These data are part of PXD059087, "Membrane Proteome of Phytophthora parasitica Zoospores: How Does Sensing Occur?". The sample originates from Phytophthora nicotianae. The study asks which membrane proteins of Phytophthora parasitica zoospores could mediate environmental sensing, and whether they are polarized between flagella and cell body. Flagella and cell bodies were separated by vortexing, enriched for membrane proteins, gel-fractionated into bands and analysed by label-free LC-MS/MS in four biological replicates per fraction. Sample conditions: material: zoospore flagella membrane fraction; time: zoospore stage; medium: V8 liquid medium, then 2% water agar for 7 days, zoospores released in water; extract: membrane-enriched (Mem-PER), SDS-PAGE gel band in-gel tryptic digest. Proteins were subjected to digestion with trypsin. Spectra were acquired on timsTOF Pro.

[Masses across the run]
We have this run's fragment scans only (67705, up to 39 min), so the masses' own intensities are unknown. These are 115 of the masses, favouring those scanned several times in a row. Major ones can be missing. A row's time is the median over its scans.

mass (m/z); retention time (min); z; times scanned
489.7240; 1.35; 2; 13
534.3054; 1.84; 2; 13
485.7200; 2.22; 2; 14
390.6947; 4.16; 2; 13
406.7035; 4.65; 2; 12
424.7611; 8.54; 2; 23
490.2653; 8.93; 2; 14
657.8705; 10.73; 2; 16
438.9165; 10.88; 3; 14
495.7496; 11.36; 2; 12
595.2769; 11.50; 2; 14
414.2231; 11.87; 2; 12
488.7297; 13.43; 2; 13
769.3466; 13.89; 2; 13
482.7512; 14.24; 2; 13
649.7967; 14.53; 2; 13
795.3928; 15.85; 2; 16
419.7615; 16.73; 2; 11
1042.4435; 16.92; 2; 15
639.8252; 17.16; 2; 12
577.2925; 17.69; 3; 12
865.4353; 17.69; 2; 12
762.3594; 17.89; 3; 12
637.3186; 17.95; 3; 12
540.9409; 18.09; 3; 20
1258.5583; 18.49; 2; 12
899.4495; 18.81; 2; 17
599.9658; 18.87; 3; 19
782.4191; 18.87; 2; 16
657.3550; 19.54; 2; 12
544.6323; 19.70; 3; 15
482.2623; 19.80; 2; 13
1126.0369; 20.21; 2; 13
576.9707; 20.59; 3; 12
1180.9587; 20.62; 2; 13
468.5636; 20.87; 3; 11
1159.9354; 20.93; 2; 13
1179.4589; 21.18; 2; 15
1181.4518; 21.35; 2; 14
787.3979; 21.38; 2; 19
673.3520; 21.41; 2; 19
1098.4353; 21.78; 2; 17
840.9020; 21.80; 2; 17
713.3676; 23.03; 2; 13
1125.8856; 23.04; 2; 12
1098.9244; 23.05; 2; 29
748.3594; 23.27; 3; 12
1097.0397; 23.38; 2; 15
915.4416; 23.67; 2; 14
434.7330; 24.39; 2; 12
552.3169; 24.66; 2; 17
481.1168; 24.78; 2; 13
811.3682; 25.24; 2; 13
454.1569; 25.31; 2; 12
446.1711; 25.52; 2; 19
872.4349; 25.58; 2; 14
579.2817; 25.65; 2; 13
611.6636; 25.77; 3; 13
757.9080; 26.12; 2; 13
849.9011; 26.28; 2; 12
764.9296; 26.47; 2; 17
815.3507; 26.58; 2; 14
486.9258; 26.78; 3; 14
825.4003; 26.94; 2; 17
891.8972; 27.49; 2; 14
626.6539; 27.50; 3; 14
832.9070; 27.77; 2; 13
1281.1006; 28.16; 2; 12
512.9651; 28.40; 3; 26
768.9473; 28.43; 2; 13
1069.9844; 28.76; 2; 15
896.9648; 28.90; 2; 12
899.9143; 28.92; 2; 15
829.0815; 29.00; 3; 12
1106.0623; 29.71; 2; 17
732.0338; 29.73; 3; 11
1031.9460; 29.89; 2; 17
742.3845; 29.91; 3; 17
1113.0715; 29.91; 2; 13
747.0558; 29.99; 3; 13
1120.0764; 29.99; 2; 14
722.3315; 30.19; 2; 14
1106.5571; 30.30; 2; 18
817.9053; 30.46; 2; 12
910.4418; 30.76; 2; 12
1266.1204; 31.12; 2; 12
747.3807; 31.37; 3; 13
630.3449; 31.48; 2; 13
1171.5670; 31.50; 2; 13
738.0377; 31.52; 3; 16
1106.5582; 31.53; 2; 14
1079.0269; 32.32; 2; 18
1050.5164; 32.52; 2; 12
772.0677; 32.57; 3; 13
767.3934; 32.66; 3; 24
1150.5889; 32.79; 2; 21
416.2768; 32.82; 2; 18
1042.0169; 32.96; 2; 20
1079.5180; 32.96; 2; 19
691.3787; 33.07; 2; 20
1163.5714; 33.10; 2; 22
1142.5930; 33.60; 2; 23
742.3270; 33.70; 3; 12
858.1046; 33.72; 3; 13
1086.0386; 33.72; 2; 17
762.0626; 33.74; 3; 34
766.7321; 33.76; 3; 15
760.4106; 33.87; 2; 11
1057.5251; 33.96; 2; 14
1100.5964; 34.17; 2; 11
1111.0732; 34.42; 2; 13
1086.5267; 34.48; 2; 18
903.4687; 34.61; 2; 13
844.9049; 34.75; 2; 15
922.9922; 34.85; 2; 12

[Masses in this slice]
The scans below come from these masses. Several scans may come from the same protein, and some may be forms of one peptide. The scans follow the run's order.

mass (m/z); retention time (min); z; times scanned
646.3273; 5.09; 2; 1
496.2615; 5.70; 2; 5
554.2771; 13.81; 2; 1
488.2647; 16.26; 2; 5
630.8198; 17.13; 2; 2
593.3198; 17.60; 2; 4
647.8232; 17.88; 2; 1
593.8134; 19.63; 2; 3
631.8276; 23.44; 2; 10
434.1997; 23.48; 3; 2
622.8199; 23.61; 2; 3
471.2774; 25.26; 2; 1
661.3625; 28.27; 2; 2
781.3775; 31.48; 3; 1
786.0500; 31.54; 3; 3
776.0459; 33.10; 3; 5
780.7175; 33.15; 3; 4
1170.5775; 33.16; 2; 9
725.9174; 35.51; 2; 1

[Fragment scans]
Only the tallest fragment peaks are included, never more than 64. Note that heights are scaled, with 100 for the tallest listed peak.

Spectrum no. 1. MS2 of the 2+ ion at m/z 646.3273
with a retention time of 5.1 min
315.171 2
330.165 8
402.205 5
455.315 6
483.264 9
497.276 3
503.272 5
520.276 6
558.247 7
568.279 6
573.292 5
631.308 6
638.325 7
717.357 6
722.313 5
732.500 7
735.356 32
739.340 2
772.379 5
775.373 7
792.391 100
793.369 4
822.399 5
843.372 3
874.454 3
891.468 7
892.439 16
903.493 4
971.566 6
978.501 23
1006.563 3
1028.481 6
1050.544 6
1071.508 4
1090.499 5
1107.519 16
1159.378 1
Peak assignments: 520.276 (y5), 735.356 (y7), 792.391 (y8), 891.468 (y9), 978.501 (y10), 1107.519 (y11), 772.379 (b8), 631.308 (y6-NH3), 717.357 (y7-H2O), 775.373 (y8-NH3), 1090.499 (y11-NH3)
Proposed peptide: AIESVGSQSGQTK
ID confidence: very high
From: Molybdenum cofactor sulfurase (AM587_10011408, A0A0W8C5L5)

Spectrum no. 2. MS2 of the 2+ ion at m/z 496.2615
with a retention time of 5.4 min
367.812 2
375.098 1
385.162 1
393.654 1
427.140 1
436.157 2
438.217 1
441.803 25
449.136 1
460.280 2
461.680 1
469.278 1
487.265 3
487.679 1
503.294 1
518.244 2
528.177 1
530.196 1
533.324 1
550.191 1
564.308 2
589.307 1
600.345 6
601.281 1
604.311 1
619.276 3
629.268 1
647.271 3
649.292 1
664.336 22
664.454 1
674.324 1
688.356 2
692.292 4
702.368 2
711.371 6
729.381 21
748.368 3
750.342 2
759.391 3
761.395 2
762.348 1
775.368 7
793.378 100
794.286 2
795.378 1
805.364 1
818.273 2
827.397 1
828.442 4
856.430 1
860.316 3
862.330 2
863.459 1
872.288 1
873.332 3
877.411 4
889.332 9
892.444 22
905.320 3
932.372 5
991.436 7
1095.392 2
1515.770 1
Peak assignments: 460.280 (y4), 664.336 (y6), 793.378 (y7), 892.444 (y8), 647.271 (b6), 589.307 (y5-H2O), 729.381 (y7-CH4SO), 775.368 (y7-H2O), 438.217 (y8-NH3^2), 629.268 (b6-H2O), 827.397 (b8-H2O), 619.276 (a6), 449.136 (internal-EGM[Oxidation]D)
Proposed peptide: VVEGM[Oxidation]DVVK
ID confidence: very high
From: Molybdenum cofactor sulfurase (AM587_10011408, A0A0W8C5L5)

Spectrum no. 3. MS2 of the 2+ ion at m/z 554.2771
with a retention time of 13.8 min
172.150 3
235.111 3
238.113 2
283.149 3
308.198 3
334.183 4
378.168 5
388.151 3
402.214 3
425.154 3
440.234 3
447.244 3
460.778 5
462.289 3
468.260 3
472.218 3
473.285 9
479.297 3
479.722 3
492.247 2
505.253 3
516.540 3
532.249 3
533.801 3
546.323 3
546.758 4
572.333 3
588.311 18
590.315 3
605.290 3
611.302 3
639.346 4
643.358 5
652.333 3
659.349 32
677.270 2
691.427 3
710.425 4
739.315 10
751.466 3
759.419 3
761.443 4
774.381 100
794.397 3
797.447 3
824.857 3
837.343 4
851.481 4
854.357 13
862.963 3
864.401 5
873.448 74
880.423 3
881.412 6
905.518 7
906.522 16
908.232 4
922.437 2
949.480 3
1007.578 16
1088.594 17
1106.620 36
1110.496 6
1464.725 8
Peak assignments: 473.285 (y4), 588.311 (y5), 659.349 (y6), 774.381 (y7), 873.448 (y8), 235.111 (b2), 334.183 (b3), 378.168 (internal-YVD)
Proposed peptide: AYVDADGQIR
ID confidence: very high
From: Branched-chain-amino-acid aminotransferase (AM587_10015769, W2L9C1)

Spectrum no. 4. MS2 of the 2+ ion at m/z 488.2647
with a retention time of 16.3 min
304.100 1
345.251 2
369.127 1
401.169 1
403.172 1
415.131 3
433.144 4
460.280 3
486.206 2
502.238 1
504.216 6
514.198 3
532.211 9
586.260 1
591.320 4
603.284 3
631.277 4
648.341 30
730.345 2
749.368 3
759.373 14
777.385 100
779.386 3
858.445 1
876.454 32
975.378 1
Against scan 2, the neutral mass is about 15.99 Da lighter. Recurring here: that scan's y4. Shifted by that mass: that scan's b6 to 631.277, y6 to 648.341, y7 to 777.385, y8 to 876.454.
Peak assignments: 345.251 (y3), 460.280 (y4), 591.320 (y5), 648.341 (y6), 777.385 (y7), 876.454 (y8), 631.277 (b6), 730.345 (b7), 759.373 (y7-H2O), 858.445 (y8-H2O), 603.284 (a6), 304.100 (internal-GMD), 433.144 (internal-EGMD)
Proposed peptide: VVEGMDVVK
ID confidence: very high
From: Molybdenum cofactor sulfurase (AM587_10011408, A0A0W8C5L5)

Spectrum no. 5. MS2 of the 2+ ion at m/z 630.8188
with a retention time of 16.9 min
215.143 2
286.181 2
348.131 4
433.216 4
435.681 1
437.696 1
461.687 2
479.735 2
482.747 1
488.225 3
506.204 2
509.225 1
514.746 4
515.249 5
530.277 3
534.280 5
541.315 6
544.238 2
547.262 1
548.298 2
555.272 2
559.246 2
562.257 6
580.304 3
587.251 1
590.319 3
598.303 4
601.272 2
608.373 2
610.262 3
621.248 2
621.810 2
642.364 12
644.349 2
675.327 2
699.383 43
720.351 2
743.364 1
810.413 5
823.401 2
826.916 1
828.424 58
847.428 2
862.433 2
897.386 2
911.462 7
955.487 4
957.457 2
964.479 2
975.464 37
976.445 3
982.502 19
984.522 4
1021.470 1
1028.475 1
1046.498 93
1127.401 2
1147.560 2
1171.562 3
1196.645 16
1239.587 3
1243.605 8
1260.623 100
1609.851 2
Peak assignments: 541.315 (y5), 642.364 (y6), 699.383 (y7), 828.424 (y8), 975.464 (y9), 488.225 (y9^2), 1046.498 (y10), 580.304 (y11^2), 215.143 (b2), 286.181 (b3), 433.216 (b4), 562.257 (b5), 810.413 (y8-H2O), 911.462 (y9-CH4SO), 957.457 (y9-H2O), 982.502 (y10-CH4SO), 1028.475 (y10-H2O), 514.746 (y10-H2O^2), 515.249 (y10-NH3^2), 548.298 (y11-CH4SO^2), 544.238 (b5-H2O), 601.272 (b6-H2O), 621.810 (p-H2O^2)
Proposed peptide: TIAM[Oxidation]EGTD[Dehydrated]GLVR
ID confidence: moderate
From: ATP synthase subunit beta (AM587_10013144, W2GK80), if the peptide is right

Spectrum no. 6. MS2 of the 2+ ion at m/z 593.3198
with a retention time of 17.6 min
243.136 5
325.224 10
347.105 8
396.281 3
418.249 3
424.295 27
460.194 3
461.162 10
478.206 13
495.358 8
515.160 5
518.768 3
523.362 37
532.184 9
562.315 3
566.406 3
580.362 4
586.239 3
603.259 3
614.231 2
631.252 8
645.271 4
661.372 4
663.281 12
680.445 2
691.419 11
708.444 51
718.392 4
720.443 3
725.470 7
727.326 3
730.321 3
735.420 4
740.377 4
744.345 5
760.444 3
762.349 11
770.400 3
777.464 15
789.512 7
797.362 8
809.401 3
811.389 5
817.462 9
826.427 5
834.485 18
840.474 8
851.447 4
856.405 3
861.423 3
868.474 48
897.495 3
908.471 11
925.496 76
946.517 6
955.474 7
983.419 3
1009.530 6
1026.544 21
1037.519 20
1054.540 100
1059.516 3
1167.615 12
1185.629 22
Peak assignments: 663.281 (y6), 762.349 (y7), 861.423 (y8), 325.224 (b3), 424.295 (b4), 523.362 (b5), 708.444 (b7), 868.474 (b8), 925.496 (b9), 1054.540 (b10), 243.136 (y2-H2O), 460.194 (y4-H2O), 645.271 (y6-H2O), 744.345 (y7-H2O), 691.419 (b7-NH3), 851.447 (b8-NH3), 908.471 (b9-NH3), 1037.519 (b10-NH3), 518.768 (b10-H2O^2), 680.445 (a7), 1026.544 (a10), 1185.629 (p), 347.105 (internal-C[Carbamidomethyl]GE)
Proposed peptide: KPVVVANC[Carbamidomethyl]GEL
ID confidence: very high
From: Molybdenum cofactor sulfurase (AM587_10011408, A0A0W8C5L5)

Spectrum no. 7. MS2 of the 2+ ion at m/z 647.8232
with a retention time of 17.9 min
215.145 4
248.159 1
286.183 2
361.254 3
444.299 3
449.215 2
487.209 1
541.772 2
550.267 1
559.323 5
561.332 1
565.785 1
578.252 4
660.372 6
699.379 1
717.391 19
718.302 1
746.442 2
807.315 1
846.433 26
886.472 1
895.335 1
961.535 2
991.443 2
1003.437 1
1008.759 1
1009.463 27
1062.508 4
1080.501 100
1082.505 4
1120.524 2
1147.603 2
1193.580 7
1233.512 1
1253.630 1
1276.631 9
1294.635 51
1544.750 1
Peak assignments: 444.299 (y4), 559.323 (y5), 660.372 (y6), 717.391 (y7), 846.433 (y8), 1009.463 (y9), 1080.501 (y10), 1193.580 (y11), 449.215 (b4), 578.252 (b5), 1120.524 (b11), 699.379 (y7-H2O), 991.443 (y9-H2O), 1062.508 (y10-H2O), 718.302 (b7-H2O), 1003.437 (b10-H2O), 1294.635 (p)
Proposed peptide: TIAM[Dioxidation]EGTDGLVR
ID confidence: high
From: ATP synthase subunit beta (AM587_10013144, W2GK80)

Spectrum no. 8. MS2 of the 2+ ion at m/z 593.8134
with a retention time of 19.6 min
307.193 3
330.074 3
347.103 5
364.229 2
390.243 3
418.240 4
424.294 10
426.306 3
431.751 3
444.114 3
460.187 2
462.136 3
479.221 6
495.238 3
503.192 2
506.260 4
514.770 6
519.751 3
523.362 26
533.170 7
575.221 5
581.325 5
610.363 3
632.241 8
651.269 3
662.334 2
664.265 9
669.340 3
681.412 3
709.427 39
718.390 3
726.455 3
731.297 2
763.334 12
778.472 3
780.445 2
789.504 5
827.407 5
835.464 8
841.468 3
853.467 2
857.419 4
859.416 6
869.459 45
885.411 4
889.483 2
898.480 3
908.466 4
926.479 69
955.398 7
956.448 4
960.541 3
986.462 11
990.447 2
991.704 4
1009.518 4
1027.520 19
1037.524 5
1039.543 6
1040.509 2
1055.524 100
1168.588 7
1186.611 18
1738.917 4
Against scan 6, the neutral mass is about 0.99 Da heavier. Recurring here: that scan's b4 and b5. Shifted by that mass: that scan's b7 to 709.427, b8 to 869.459, b9 to 926.479, b10 to 1055.524, y6 to 664.265.
Peak assignments: 664.265 (y6), 763.334 (y7), 424.294 (b4), 523.362 (b5), 709.427 (b7), 869.459 (b8), 926.479 (b9), 1055.524 (b10), 460.187 (y4-H2O), 575.221 (y5-H2O), 1040.509 (y10-H2O), 908.466 (b9-H2O), 519.751 (b10-NH3^2), 841.468 (a8), 898.480 (a9), 347.103 (internal-AN[Deamidated]C[Carbamidomethyl])
Proposed peptide: KPVVVAN[Deamidated]C[Carbamidomethyl]GEL
ID confidence: very high
From: Molybdenum cofactor sulfurase (AM587_10011408, A0A0W8C5L5)

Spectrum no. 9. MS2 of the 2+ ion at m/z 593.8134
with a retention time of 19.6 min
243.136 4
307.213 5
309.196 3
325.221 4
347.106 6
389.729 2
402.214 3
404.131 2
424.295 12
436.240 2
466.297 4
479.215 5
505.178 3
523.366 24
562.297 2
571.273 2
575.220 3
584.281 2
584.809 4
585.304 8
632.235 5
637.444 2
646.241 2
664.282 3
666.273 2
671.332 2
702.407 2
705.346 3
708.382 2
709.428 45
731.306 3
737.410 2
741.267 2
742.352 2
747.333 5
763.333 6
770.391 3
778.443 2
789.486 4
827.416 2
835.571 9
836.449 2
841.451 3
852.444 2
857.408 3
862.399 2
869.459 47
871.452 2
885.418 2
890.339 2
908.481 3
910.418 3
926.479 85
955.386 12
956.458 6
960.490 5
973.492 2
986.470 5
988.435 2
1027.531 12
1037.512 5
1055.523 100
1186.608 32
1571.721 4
The same precursor as scan 8 and at about the same time. Shared peaks include scan 8's b4, b5, b7, b8, b9, b10 and y7.
Peak assignments: 763.333 (y7), 862.399 (y8), 325.221 (b3), 424.295 (b4), 523.366 (b5), 709.428 (b7), 869.459 (b8), 926.479 (b9), 1055.523 (b10), 243.136 (y2-H2O), 575.220 (y5-H2O), 307.213 (b3-H2O), 908.481 (b9-H2O), 1037.512 (b10-H2O), 1027.531 (a10), 584.809 (p-H2O^2), 585.304 (p-NH3^2), 347.106 (internal-AN[Deamidated]C[Carbamidomethyl])
Proposed peptide: KPVVVAN[Deamidated]C[Carbamidomethyl]GEL
ID confidence: very high
From: Molybdenum cofactor sulfurase (AM587_10011408, A0A0W8C5L5)

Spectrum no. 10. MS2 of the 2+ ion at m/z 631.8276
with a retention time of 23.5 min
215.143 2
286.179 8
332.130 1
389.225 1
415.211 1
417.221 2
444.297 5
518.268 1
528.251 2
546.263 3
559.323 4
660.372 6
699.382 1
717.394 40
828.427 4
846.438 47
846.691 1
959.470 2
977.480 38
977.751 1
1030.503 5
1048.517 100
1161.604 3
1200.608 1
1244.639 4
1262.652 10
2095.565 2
Relative to scan 7, this peptide measures about 31.99 Da lighter. Recurring here: scan 7's y4, y5, y6, y7 and y8. Shifted by that mass: scan 7's b4 to 417.221, b5 to 546.263, y9 to 977.480, y10 to 1048.517, y11 to 1161.604.
Peak assignments: 444.297 (y4), 559.323 (y5), 660.372 (y6), 717.394 (y7), 846.438 (y8), 977.480 (y9), 1048.517 (y10), 1161.604 (y11), 215.143 (b2), 286.179 (b3), 417.221 (b4), 546.263 (b5), 699.382 (y7-H2O), 828.427 (y8-H2O), 415.211 (y8-NH3^2), 959.470 (y9-H2O), 1030.503 (y10-H2O), 528.251 (b5-H2O), 389.225 (a4), 518.268 (a5), 1262.652 (p), 332.130 (internal-AME)
Proposed peptide: TIAMEGTDGLVR
ID confidence: very high
From: ATP synthase subunit beta (AM587_10013144, W2GK80)

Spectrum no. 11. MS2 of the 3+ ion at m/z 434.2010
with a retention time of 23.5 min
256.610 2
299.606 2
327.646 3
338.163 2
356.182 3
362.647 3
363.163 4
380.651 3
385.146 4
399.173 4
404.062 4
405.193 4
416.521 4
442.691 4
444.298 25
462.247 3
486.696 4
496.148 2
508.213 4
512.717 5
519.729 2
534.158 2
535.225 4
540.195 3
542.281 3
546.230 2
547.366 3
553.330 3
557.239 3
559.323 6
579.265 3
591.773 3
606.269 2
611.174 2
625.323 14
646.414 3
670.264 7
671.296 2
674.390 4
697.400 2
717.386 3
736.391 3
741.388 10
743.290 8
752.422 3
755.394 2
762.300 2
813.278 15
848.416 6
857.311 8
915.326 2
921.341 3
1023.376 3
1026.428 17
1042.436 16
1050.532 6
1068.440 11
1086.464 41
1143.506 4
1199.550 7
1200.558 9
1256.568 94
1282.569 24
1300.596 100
Relative to scan 10, this peptide measures about 37.94 Da heavier. The peaks in common include that scan's y4, y5 and y7. Moved by the same mass: that scan's y10 to 1086.464, y11 to 1199.550.
Peak assignments: 444.298 (y4), 559.323 (y5), 717.386 (y7), 442.691 (y8^2), 508.213 (y9^2), 1086.464 (y10), 1199.550 (y11), 857.311 (b8), 1068.440 (y10-H2O), 535.225 (y10-NH3^2), 591.773 (y11-NH3^2), 1300.596 (p), 1200.558 (y11 13C)
Proposed peptide: TIAMEGTDGLVR with a calcium ion in place of two protons (+37.947 Da); the site is not settled
ID confidence: high
From: ATP synthase subunit beta (AM587_10013144, W2GK80)

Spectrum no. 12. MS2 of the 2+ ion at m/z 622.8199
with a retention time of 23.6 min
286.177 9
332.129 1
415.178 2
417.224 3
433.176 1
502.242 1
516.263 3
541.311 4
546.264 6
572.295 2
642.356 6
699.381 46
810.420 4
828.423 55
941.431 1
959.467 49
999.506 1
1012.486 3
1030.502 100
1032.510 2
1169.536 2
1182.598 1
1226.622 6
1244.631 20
Compared with scan 10, the neutral mass is about 18.02 Da lighter. The peaks in common include that scan's b3 and b5. Moved by the same mass: that scan's y5 to 541.311, y6 to 642.356, y7 to 699.381, y8 to 828.423, y9 to 959.467.
Peak assignments: 541.311 (y5), 642.356 (y6), 699.381 (y7), 828.423 (y8), 959.467 (y9), 1030.502 (y10), 572.295 (y11^2), 286.177 (b3), 546.264 (b5), 810.420 (y8-H2O), 1012.486 (y10-H2O), 1244.631 (p), 332.129 (internal-AME)
Proposed peptide: TIAMEGTD[Dehydrated]GLVR
ID confidence: moderate
Other contenders: TIAMEGT[Dehydrated]DGLVR - very low
The peaks do not settle the modification site.
From: ATP synthase subunit beta (AM587_10013144, W2GK80)

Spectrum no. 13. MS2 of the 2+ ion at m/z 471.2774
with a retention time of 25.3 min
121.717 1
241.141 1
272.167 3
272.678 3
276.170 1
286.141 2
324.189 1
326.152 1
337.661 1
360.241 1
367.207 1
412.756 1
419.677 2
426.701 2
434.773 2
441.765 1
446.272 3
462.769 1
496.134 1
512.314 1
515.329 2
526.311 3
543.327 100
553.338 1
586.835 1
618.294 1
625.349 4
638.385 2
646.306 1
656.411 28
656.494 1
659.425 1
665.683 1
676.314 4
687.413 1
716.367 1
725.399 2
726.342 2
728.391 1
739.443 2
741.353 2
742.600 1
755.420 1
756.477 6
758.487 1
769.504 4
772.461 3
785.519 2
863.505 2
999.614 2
Peak assignments: 276.170 (y2), 446.272 (y4), 543.327 (y5), 272.167 (y5^2), 656.411 (y6), 286.141 (b3)
Proposed peptide: GDILPGITR
ID confidence: very high
From: Branched-chain-amino-acid aminotransferase (AM587_10015769, W2L9C1)

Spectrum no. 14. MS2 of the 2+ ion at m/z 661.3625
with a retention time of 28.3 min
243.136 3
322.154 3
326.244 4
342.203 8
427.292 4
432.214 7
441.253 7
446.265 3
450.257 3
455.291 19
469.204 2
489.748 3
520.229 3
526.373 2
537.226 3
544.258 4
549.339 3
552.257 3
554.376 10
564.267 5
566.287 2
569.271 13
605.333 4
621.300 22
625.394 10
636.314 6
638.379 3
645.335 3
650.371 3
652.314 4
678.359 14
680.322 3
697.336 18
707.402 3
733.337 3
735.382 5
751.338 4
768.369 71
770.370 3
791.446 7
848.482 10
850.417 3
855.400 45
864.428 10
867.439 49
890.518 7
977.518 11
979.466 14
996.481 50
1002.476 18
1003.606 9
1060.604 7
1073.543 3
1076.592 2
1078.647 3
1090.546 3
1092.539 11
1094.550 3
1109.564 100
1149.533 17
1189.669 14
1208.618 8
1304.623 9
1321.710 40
Peak assignments: 432.214 (y4), 569.271 (y5), 697.336 (y6), 768.369 (y7), 867.439 (y8), 996.481 (y9), 1109.564 (y10), 1208.618 (y11), 326.244 (b3), 455.291 (b4), 625.394 (b6), 890.518 (b8), 1003.606 (b9), 1060.604 (b10), 1189.669 (b11), 751.338 (y7-NH3), 850.417 (y8-NH3), 979.466 (y9-NH3), 489.748 (y9-H2O^2), 1092.539 (y10-NH3), 427.292 (a4), 243.136 (internal-LE), 342.203 (internal-VLE)
Proposed peptide: IVLEVAQHLGEN
ID confidence: very high
From: ATP synthase subunit beta (AM587_10013144, W2GK80)

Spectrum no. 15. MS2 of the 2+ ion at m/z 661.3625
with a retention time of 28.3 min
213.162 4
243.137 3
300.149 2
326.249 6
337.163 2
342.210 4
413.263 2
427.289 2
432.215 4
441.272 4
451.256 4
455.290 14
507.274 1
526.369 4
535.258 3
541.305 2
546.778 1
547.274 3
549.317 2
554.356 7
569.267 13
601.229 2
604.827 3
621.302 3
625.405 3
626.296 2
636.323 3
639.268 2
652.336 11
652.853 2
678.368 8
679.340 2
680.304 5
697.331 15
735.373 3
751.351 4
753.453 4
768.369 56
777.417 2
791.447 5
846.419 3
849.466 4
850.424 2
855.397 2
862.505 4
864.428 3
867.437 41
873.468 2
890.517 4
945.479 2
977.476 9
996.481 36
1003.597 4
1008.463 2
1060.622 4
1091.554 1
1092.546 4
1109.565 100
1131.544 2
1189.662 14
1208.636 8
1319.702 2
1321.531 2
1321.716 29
Same precursor as scan 14 and at about the same time. Recurring here: that scan's y4, y5, y6, y7, y8, y9, y10 and y11.
Peak assignments: 432.215 (y4), 569.267 (y5), 697.331 (y6), 768.369 (y7), 867.437 (y8), 996.481 (y9), 1109.565 (y10), 1208.636 (y11), 604.827 (y11^2), 213.162 (b2), 326.249 (b3), 455.290 (b4), 554.356 (b5), 625.405 (b6), 753.453 (b7), 890.517 (b8), 1003.597 (b9), 1060.622 (b10), 1189.662 (b11), 680.304 (y6-NH3), 751.351 (y7-NH3), 850.424 (y8-NH3), 1091.554 (y10-H2O), 1092.546 (y10-NH3), 546.778 (y10-NH3^2), 652.853 (p-NH3^2), 1321.716 (p), 243.137 (internal-LE), 337.163 (internal-AQH), 441.272 (internal-VLEV)
Proposed peptide: IVLEVAQHLGEN
ID confidence: very high
From: ATP synthase subunit beta (AM587_10013144, W2GK80)

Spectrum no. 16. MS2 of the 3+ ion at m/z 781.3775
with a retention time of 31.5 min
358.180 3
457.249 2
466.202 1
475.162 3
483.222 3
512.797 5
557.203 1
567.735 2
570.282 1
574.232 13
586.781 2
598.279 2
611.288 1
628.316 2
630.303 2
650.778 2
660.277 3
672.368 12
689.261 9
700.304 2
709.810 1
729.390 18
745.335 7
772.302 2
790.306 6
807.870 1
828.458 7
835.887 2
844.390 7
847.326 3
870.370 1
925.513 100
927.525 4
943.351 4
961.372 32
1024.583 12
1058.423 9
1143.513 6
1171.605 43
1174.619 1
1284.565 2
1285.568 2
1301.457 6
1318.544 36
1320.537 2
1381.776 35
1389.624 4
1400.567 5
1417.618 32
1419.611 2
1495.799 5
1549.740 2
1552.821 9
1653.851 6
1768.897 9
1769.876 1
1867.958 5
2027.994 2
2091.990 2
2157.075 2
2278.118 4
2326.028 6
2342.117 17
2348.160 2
Peak assignments: 672.368 (y6), 729.390 (y7), 828.458 (y8), 925.513 (y9), 1024.583 (y10), 512.797 (y10^2), 1171.605 (y11), 1495.799 (y14), 1552.821 (y15), 1653.851 (y16), 1768.897 (y17), 1867.958 (y18), 2027.994 (y19), 475.162 (b4), 574.232 (b5), 689.261 (b6), 790.306 (b7), 847.326 (b8), 961.372 (b9), 1058.423 (b10), 1318.544 (b12), 1417.618 (b13), 557.203 (b5-NH3), 772.302 (b7-H2O), 943.351 (b9-H2O), 1549.740 (b15-CH4SO), 1389.624 (a13), 2342.117 (p), 358.180 (internal-PIM[Oxidation]), 457.249 (internal-PIM[Oxidation]V)
Proposed peptide: GQEC[Carbamidomethyl]VDTGNPIM[Oxidation]VPVGPETLGR
ID confidence: very high
From: ATP synthase subunit beta (AM587_10013144, W2GK80)

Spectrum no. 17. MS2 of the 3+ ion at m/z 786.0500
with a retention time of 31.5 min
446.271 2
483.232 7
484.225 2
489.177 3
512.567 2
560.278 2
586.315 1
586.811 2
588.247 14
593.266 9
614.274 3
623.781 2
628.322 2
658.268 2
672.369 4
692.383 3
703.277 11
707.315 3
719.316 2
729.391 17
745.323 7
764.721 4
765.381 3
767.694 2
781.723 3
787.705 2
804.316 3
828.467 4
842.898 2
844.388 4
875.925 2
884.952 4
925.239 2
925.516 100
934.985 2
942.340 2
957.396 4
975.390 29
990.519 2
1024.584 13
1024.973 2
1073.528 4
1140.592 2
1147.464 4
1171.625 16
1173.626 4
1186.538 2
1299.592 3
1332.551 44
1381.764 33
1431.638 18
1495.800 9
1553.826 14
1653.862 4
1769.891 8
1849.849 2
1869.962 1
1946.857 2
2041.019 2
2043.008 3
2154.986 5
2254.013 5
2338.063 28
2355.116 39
Relative to scan 16, this peptide measures about 14.02 Da heavier. The peaks in common include that scan's y6, y7, y8, y9, y10, y11, y14 and y16. Moved by the same mass: that scan's b4 to 489.177, b5 to 588.247, b6 to 703.277, b7 to 804.316, b9 to 975.390.
Peak assignments: 446.271 (y4), 672.369 (y6), 729.391 (y7), 828.467 (y8), 925.516 (y9), 1024.584 (y10), 1171.625 (y11), 586.315 (y11^2), 1381.764 (y13), 1495.800 (y14), 1653.862 (y16), 884.952 (y17^2), 489.177 (b4), 588.247 (b5), 703.277 (b6), 804.316 (b7), 975.390 (b9), 1332.551 (b12), 1431.638 (b13), 764.721 (p-CH4SO^3)
Proposed peptide: GQEC[Propionamide]VDTGNPIM[Oxidation]VPVGPETLGR
ID confidence: moderate
From: ATP synthase subunit beta (AM587_10013144, W2GK80), if the peptide is right

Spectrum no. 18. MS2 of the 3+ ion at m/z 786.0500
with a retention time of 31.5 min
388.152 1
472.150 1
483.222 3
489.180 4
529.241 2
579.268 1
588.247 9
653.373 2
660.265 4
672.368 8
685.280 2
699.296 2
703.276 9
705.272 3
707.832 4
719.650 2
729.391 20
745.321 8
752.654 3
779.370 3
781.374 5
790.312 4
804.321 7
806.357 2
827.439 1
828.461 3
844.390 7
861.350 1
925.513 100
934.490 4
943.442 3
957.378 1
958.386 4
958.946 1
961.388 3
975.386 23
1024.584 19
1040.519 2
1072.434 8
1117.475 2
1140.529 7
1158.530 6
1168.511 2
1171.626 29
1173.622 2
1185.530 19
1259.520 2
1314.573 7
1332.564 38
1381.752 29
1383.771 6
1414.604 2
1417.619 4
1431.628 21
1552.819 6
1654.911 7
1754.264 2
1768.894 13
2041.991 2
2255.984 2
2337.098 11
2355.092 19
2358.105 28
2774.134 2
Against scan 16, the neutral mass is about 14.02 Da heavier. The peaks in common include scan 16's y6, y7, y8, y9, y10, y11, y15 and y17. Shifted by that mass: that scan's b4 to 489.180, b5 to 588.247, b6 to 703.276, b7 to 804.321, b8 to 861.350.
Peak assignments: 672.368 (y6), 729.391 (y7), 828.461 (y8), 925.513 (y9), 1024.584 (y10), 1171.626 (y11), 1381.752 (y13), 1552.819 (y15), 827.439 (y16^2), 1768.894 (y17), 934.490 (y18^2), 2041.991 (y19), 489.180 (b4), 588.247 (b5), 703.276 (b6), 804.321 (b7), 861.350 (b8), 975.386 (b9), 1072.434 (b10), 1185.530 (b11), 1332.564 (b12), 1431.628 (b13), 472.150 (b4-NH3), 957.378 (b9-H2O), 1168.511 (b11-NH3), 1414.604 (b13-NH3), 653.373 (internal-PIM[Oxidation]VPV)
Proposed peptide: GQEC[Propionamide]VDTGNPIM[Oxidation]VPVGPETLGR
ID confidence: high
From: ATP synthase subunit beta (AM587_10013144, W2GK80)

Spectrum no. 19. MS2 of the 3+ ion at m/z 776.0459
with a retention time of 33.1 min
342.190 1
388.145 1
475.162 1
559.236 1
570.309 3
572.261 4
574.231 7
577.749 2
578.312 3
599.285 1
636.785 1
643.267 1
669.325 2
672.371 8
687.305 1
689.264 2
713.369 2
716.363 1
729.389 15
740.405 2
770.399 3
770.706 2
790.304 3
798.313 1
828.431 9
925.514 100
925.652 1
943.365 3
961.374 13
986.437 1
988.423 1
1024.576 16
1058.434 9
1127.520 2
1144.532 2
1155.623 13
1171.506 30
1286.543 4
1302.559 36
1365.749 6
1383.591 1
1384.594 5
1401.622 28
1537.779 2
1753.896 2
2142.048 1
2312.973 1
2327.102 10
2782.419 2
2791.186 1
Compared with scan 16, this peptide measures about 15.99 Da lighter. Shared peaks include scan 16's b6, b7, b9, b10, y6, y7, y9 and y10. Shifted by that mass: scan 16's b12 to 1302.559, b13 to 1401.622, y11 to 1155.623.
Peak assignments: 672.371 (y6), 729.389 (y7), 925.514 (y9), 1024.576 (y10), 1155.623 (y11), 578.312 (y11^2), 1365.749 (y13), 740.405 (y14^2), 475.162 (b4), 574.231 (b5), 689.264 (b6), 790.304 (b7), 961.374 (b9), 1058.434 (b10), 1171.506 (b11), 1302.559 (b12), 1401.622 (b13), 943.365 (b9-H2O), 1383.591 (b13-H2O), 1384.594 (b13-NH3), 388.145 (internal-DTGN)
Proposed peptide: GQEC[Carbamidomethyl]VDTGNPIMVPVGPETLGR
ID confidence: very high
From: ATP synthase subunit beta (AM587_10013144, W2GK80)

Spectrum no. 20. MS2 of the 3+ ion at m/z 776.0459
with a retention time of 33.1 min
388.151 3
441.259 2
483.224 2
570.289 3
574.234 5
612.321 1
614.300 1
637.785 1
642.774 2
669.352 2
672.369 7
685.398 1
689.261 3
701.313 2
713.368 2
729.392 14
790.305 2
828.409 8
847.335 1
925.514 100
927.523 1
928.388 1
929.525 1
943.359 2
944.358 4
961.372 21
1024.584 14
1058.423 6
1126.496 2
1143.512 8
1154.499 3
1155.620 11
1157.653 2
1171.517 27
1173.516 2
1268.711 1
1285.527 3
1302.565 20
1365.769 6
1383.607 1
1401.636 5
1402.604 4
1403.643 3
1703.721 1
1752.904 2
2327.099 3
Same precursor as scan 19 and at about the same time. Shared peaks include scan 19's b12, b13, y6, y7, y9, y10, y11 and y13.
Peak assignments: 672.369 (y6), 729.392 (y7), 925.514 (y9), 1024.584 (y10), 1155.620 (y11), 1268.711 (y12), 1365.769 (y13), 1752.904 (y17), 574.234 (b5), 689.261 (b6), 790.305 (b7), 847.335 (b8), 961.372 (b9), 1058.423 (b10), 1171.517 (b11), 1302.565 (b12), 1401.636 (b13), 943.359 (b9-H2O), 944.358 (b9-NH3), 1154.499 (b11-NH3), 1285.527 (b12-NH3), 1383.607 (b13-H2O), 1143.512 (a11), 388.151 (internal-DTGN)
Proposed peptide: GQEC[Carbamidomethyl]VDTGNPIMVPVGPETLGR
ID confidence: very high
From: ATP synthase subunit beta (AM587_10013144, W2GK80)

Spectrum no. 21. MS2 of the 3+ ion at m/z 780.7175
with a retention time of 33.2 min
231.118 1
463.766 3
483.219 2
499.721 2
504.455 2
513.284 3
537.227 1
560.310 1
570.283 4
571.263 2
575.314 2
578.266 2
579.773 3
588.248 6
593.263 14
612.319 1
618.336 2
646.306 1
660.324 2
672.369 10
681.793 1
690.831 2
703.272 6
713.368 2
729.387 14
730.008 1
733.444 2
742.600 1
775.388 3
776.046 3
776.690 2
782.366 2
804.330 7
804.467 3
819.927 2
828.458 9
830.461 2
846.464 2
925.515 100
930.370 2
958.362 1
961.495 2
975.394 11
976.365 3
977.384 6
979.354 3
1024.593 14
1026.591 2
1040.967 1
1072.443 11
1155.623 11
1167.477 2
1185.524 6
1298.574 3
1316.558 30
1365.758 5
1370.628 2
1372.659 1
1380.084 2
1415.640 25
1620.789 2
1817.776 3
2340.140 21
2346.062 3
Compared with scan 19, the neutral mass is about 14.01 Da heavier. Recurring here: that scan's y6, y7, y9, y10, y11 and y13. Moved by the same mass: scan 19's b5 to 588.248, b6 to 703.272, b7 to 804.330, b9 to 975.394, b10 to 1072.443.
Peak assignments: 575.314 (y5), 672.369 (y6), 729.387 (y7), 828.458 (y8), 925.515 (y9), 1024.593 (y10), 1155.623 (y11), 1365.758 (y13), 588.248 (b5), 703.272 (b6), 804.330 (b7), 975.394 (b9), 1072.443 (b10), 1185.524 (b11), 1316.558 (b12), 1415.640 (b13), 958.362 (b9-NH3), 1298.574 (b12-H2O), 2340.140 (p), 231.118 (internal-MV)
Proposed peptide: GQE[Methyl]C[Carbamidomethyl]VDTGNPIMVPVGPETLGR
ID confidence: high
From: ATP synthase subunit beta (AM587_10013144, W2GK80)

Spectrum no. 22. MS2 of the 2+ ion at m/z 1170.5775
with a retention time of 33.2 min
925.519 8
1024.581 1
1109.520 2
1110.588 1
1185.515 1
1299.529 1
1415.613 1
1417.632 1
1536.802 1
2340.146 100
Peak assignments: 925.519 (y9), 1024.581 (y10), 1536.802 (y15), 1185.515 (b11), 1415.613 (b13), 1299.529 (b12-NH3)
Proposed peptide: GQE[Methyl]C[Carbamidomethyl]VDTGNPIMVPVGPETLGR
ID confidence: very low
Other contenders: GQEC[Carbamidomethyl]VD[Methyl]TGNPIMVPVGPETLGR - very low
The peaks do not settle the modification site.
From: ATP synthase subunit beta (AM587_10013144, W2GK80), if the peptide is right

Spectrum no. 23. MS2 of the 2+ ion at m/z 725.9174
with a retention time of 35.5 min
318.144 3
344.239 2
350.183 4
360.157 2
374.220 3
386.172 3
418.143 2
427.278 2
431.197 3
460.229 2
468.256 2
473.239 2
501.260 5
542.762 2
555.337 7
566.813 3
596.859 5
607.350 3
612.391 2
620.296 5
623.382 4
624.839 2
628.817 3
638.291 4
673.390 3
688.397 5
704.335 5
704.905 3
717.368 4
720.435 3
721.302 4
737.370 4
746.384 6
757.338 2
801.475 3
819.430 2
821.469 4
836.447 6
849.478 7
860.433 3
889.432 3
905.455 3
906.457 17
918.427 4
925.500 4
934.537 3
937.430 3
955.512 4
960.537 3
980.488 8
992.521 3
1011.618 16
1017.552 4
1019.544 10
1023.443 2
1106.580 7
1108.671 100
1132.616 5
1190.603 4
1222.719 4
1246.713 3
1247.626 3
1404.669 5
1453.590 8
Peak assignments: no assignments
Proposed peptide: no reliable match

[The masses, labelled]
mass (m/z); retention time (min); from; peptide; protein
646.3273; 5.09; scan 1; AIESVGSQSGQTK; Molybdenum cofactor sulfurase (A0A0W8C5L5)
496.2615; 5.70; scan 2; VVEGM[Oxidation]DVVK; Molybdenum cofactor sulfurase (A0A0W8C5L5)
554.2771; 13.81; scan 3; AYVDADGQIR; Branched-chain-amino-acid aminotransferase (W2L9C1)
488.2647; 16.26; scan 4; VVEGMDVVK; Molybdenum cofactor sulfurase (A0A0W8C5L5)
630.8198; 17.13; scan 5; TIAM[Oxidation]EGTD[Dehydrated]GLVR (uncertain); ATP synthase subunit beta (W2GK80), if the peptide is right
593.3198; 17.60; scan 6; KPVVVANC[Carbamidomethyl]GEL; Molybdenum cofactor sulfurase (A0A0W8C5L5)
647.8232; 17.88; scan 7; TIAM[Dioxidation]EGTDGLVR; ATP synthase subunit beta (W2GK80)
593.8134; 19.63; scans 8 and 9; KPVVVAN[Deamidated]C[Carbamidomethyl]GEL; Molybdenum cofactor sulfurase (A0A0W8C5L5)
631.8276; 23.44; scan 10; TIAMEGTDGLVR; ATP synthase subunit beta (W2GK80)
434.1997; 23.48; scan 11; TIAMEGTDGLVR + a calcium ion in place of two protons (+37.947 Da) (site open); ATP synthase subunit beta (W2GK80)
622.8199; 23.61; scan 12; TIAMEGTD[Dehydrated]GLVR (site uncertain); ATP synthase subunit beta (W2GK80)
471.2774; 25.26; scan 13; GDILPGITR; Branched-chain-amino-acid aminotransferase (W2L9C1)
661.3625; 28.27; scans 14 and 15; IVLEVAQHLGEN; ATP synthase subunit beta (W2GK80)
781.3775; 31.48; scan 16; GQEC[Carbamidomethyl]VDTGNPIM[Oxidation]VPVGPETLGR; ATP synthase subunit beta (W2GK80)
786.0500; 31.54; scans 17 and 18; GQEC[Propionamide]VDTGNPIM[Oxidation]VPVGPETLGR; ATP synthase subunit beta (W2GK80)
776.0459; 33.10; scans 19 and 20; GQEC[Carbamidomethyl]VDTGNPIMVPVGPETLGR; ATP synthase subunit beta (W2GK80)
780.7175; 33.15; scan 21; GQE[Methyl]C[Carbamidomethyl]VDTGNPIMVPVGPETLGR; ATP synthase subunit beta (W2GK80)
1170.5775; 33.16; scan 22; GQE[Methyl]C[Carbamidomethyl]VDTGNPIMVPVGPETLGR (only a guess); ATP synthase subunit beta (W2GK80), if the peptide is right
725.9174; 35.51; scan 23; unlabelled; -

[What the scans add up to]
- Scans 1, 2, 4, 6, 8 and 9: 3 peptides of Molybdenum cofactor sulfurase (AM587_10011408, A0A0W8C5L5). These scans cover residues 1023-1055 of its 1055 residues.
- Scans 3 and 13: 2 peptides of Branched-chain-amino-acid aminotransferase (AM587_10015769, W2L9C1). These scans cover residues 101-110 and 284-292 of its 390 residues.
- Scans 7, 10, 11, 12, 14, 15, 16, 18, 19, 20 and 21: 3 peptides of ATP synthase subunit beta (AM587_10013144, W2GK80). These scans cover residues 63-74 and 78-111 of its 501 residues. Scans 5, 17 and 22 may belong here too.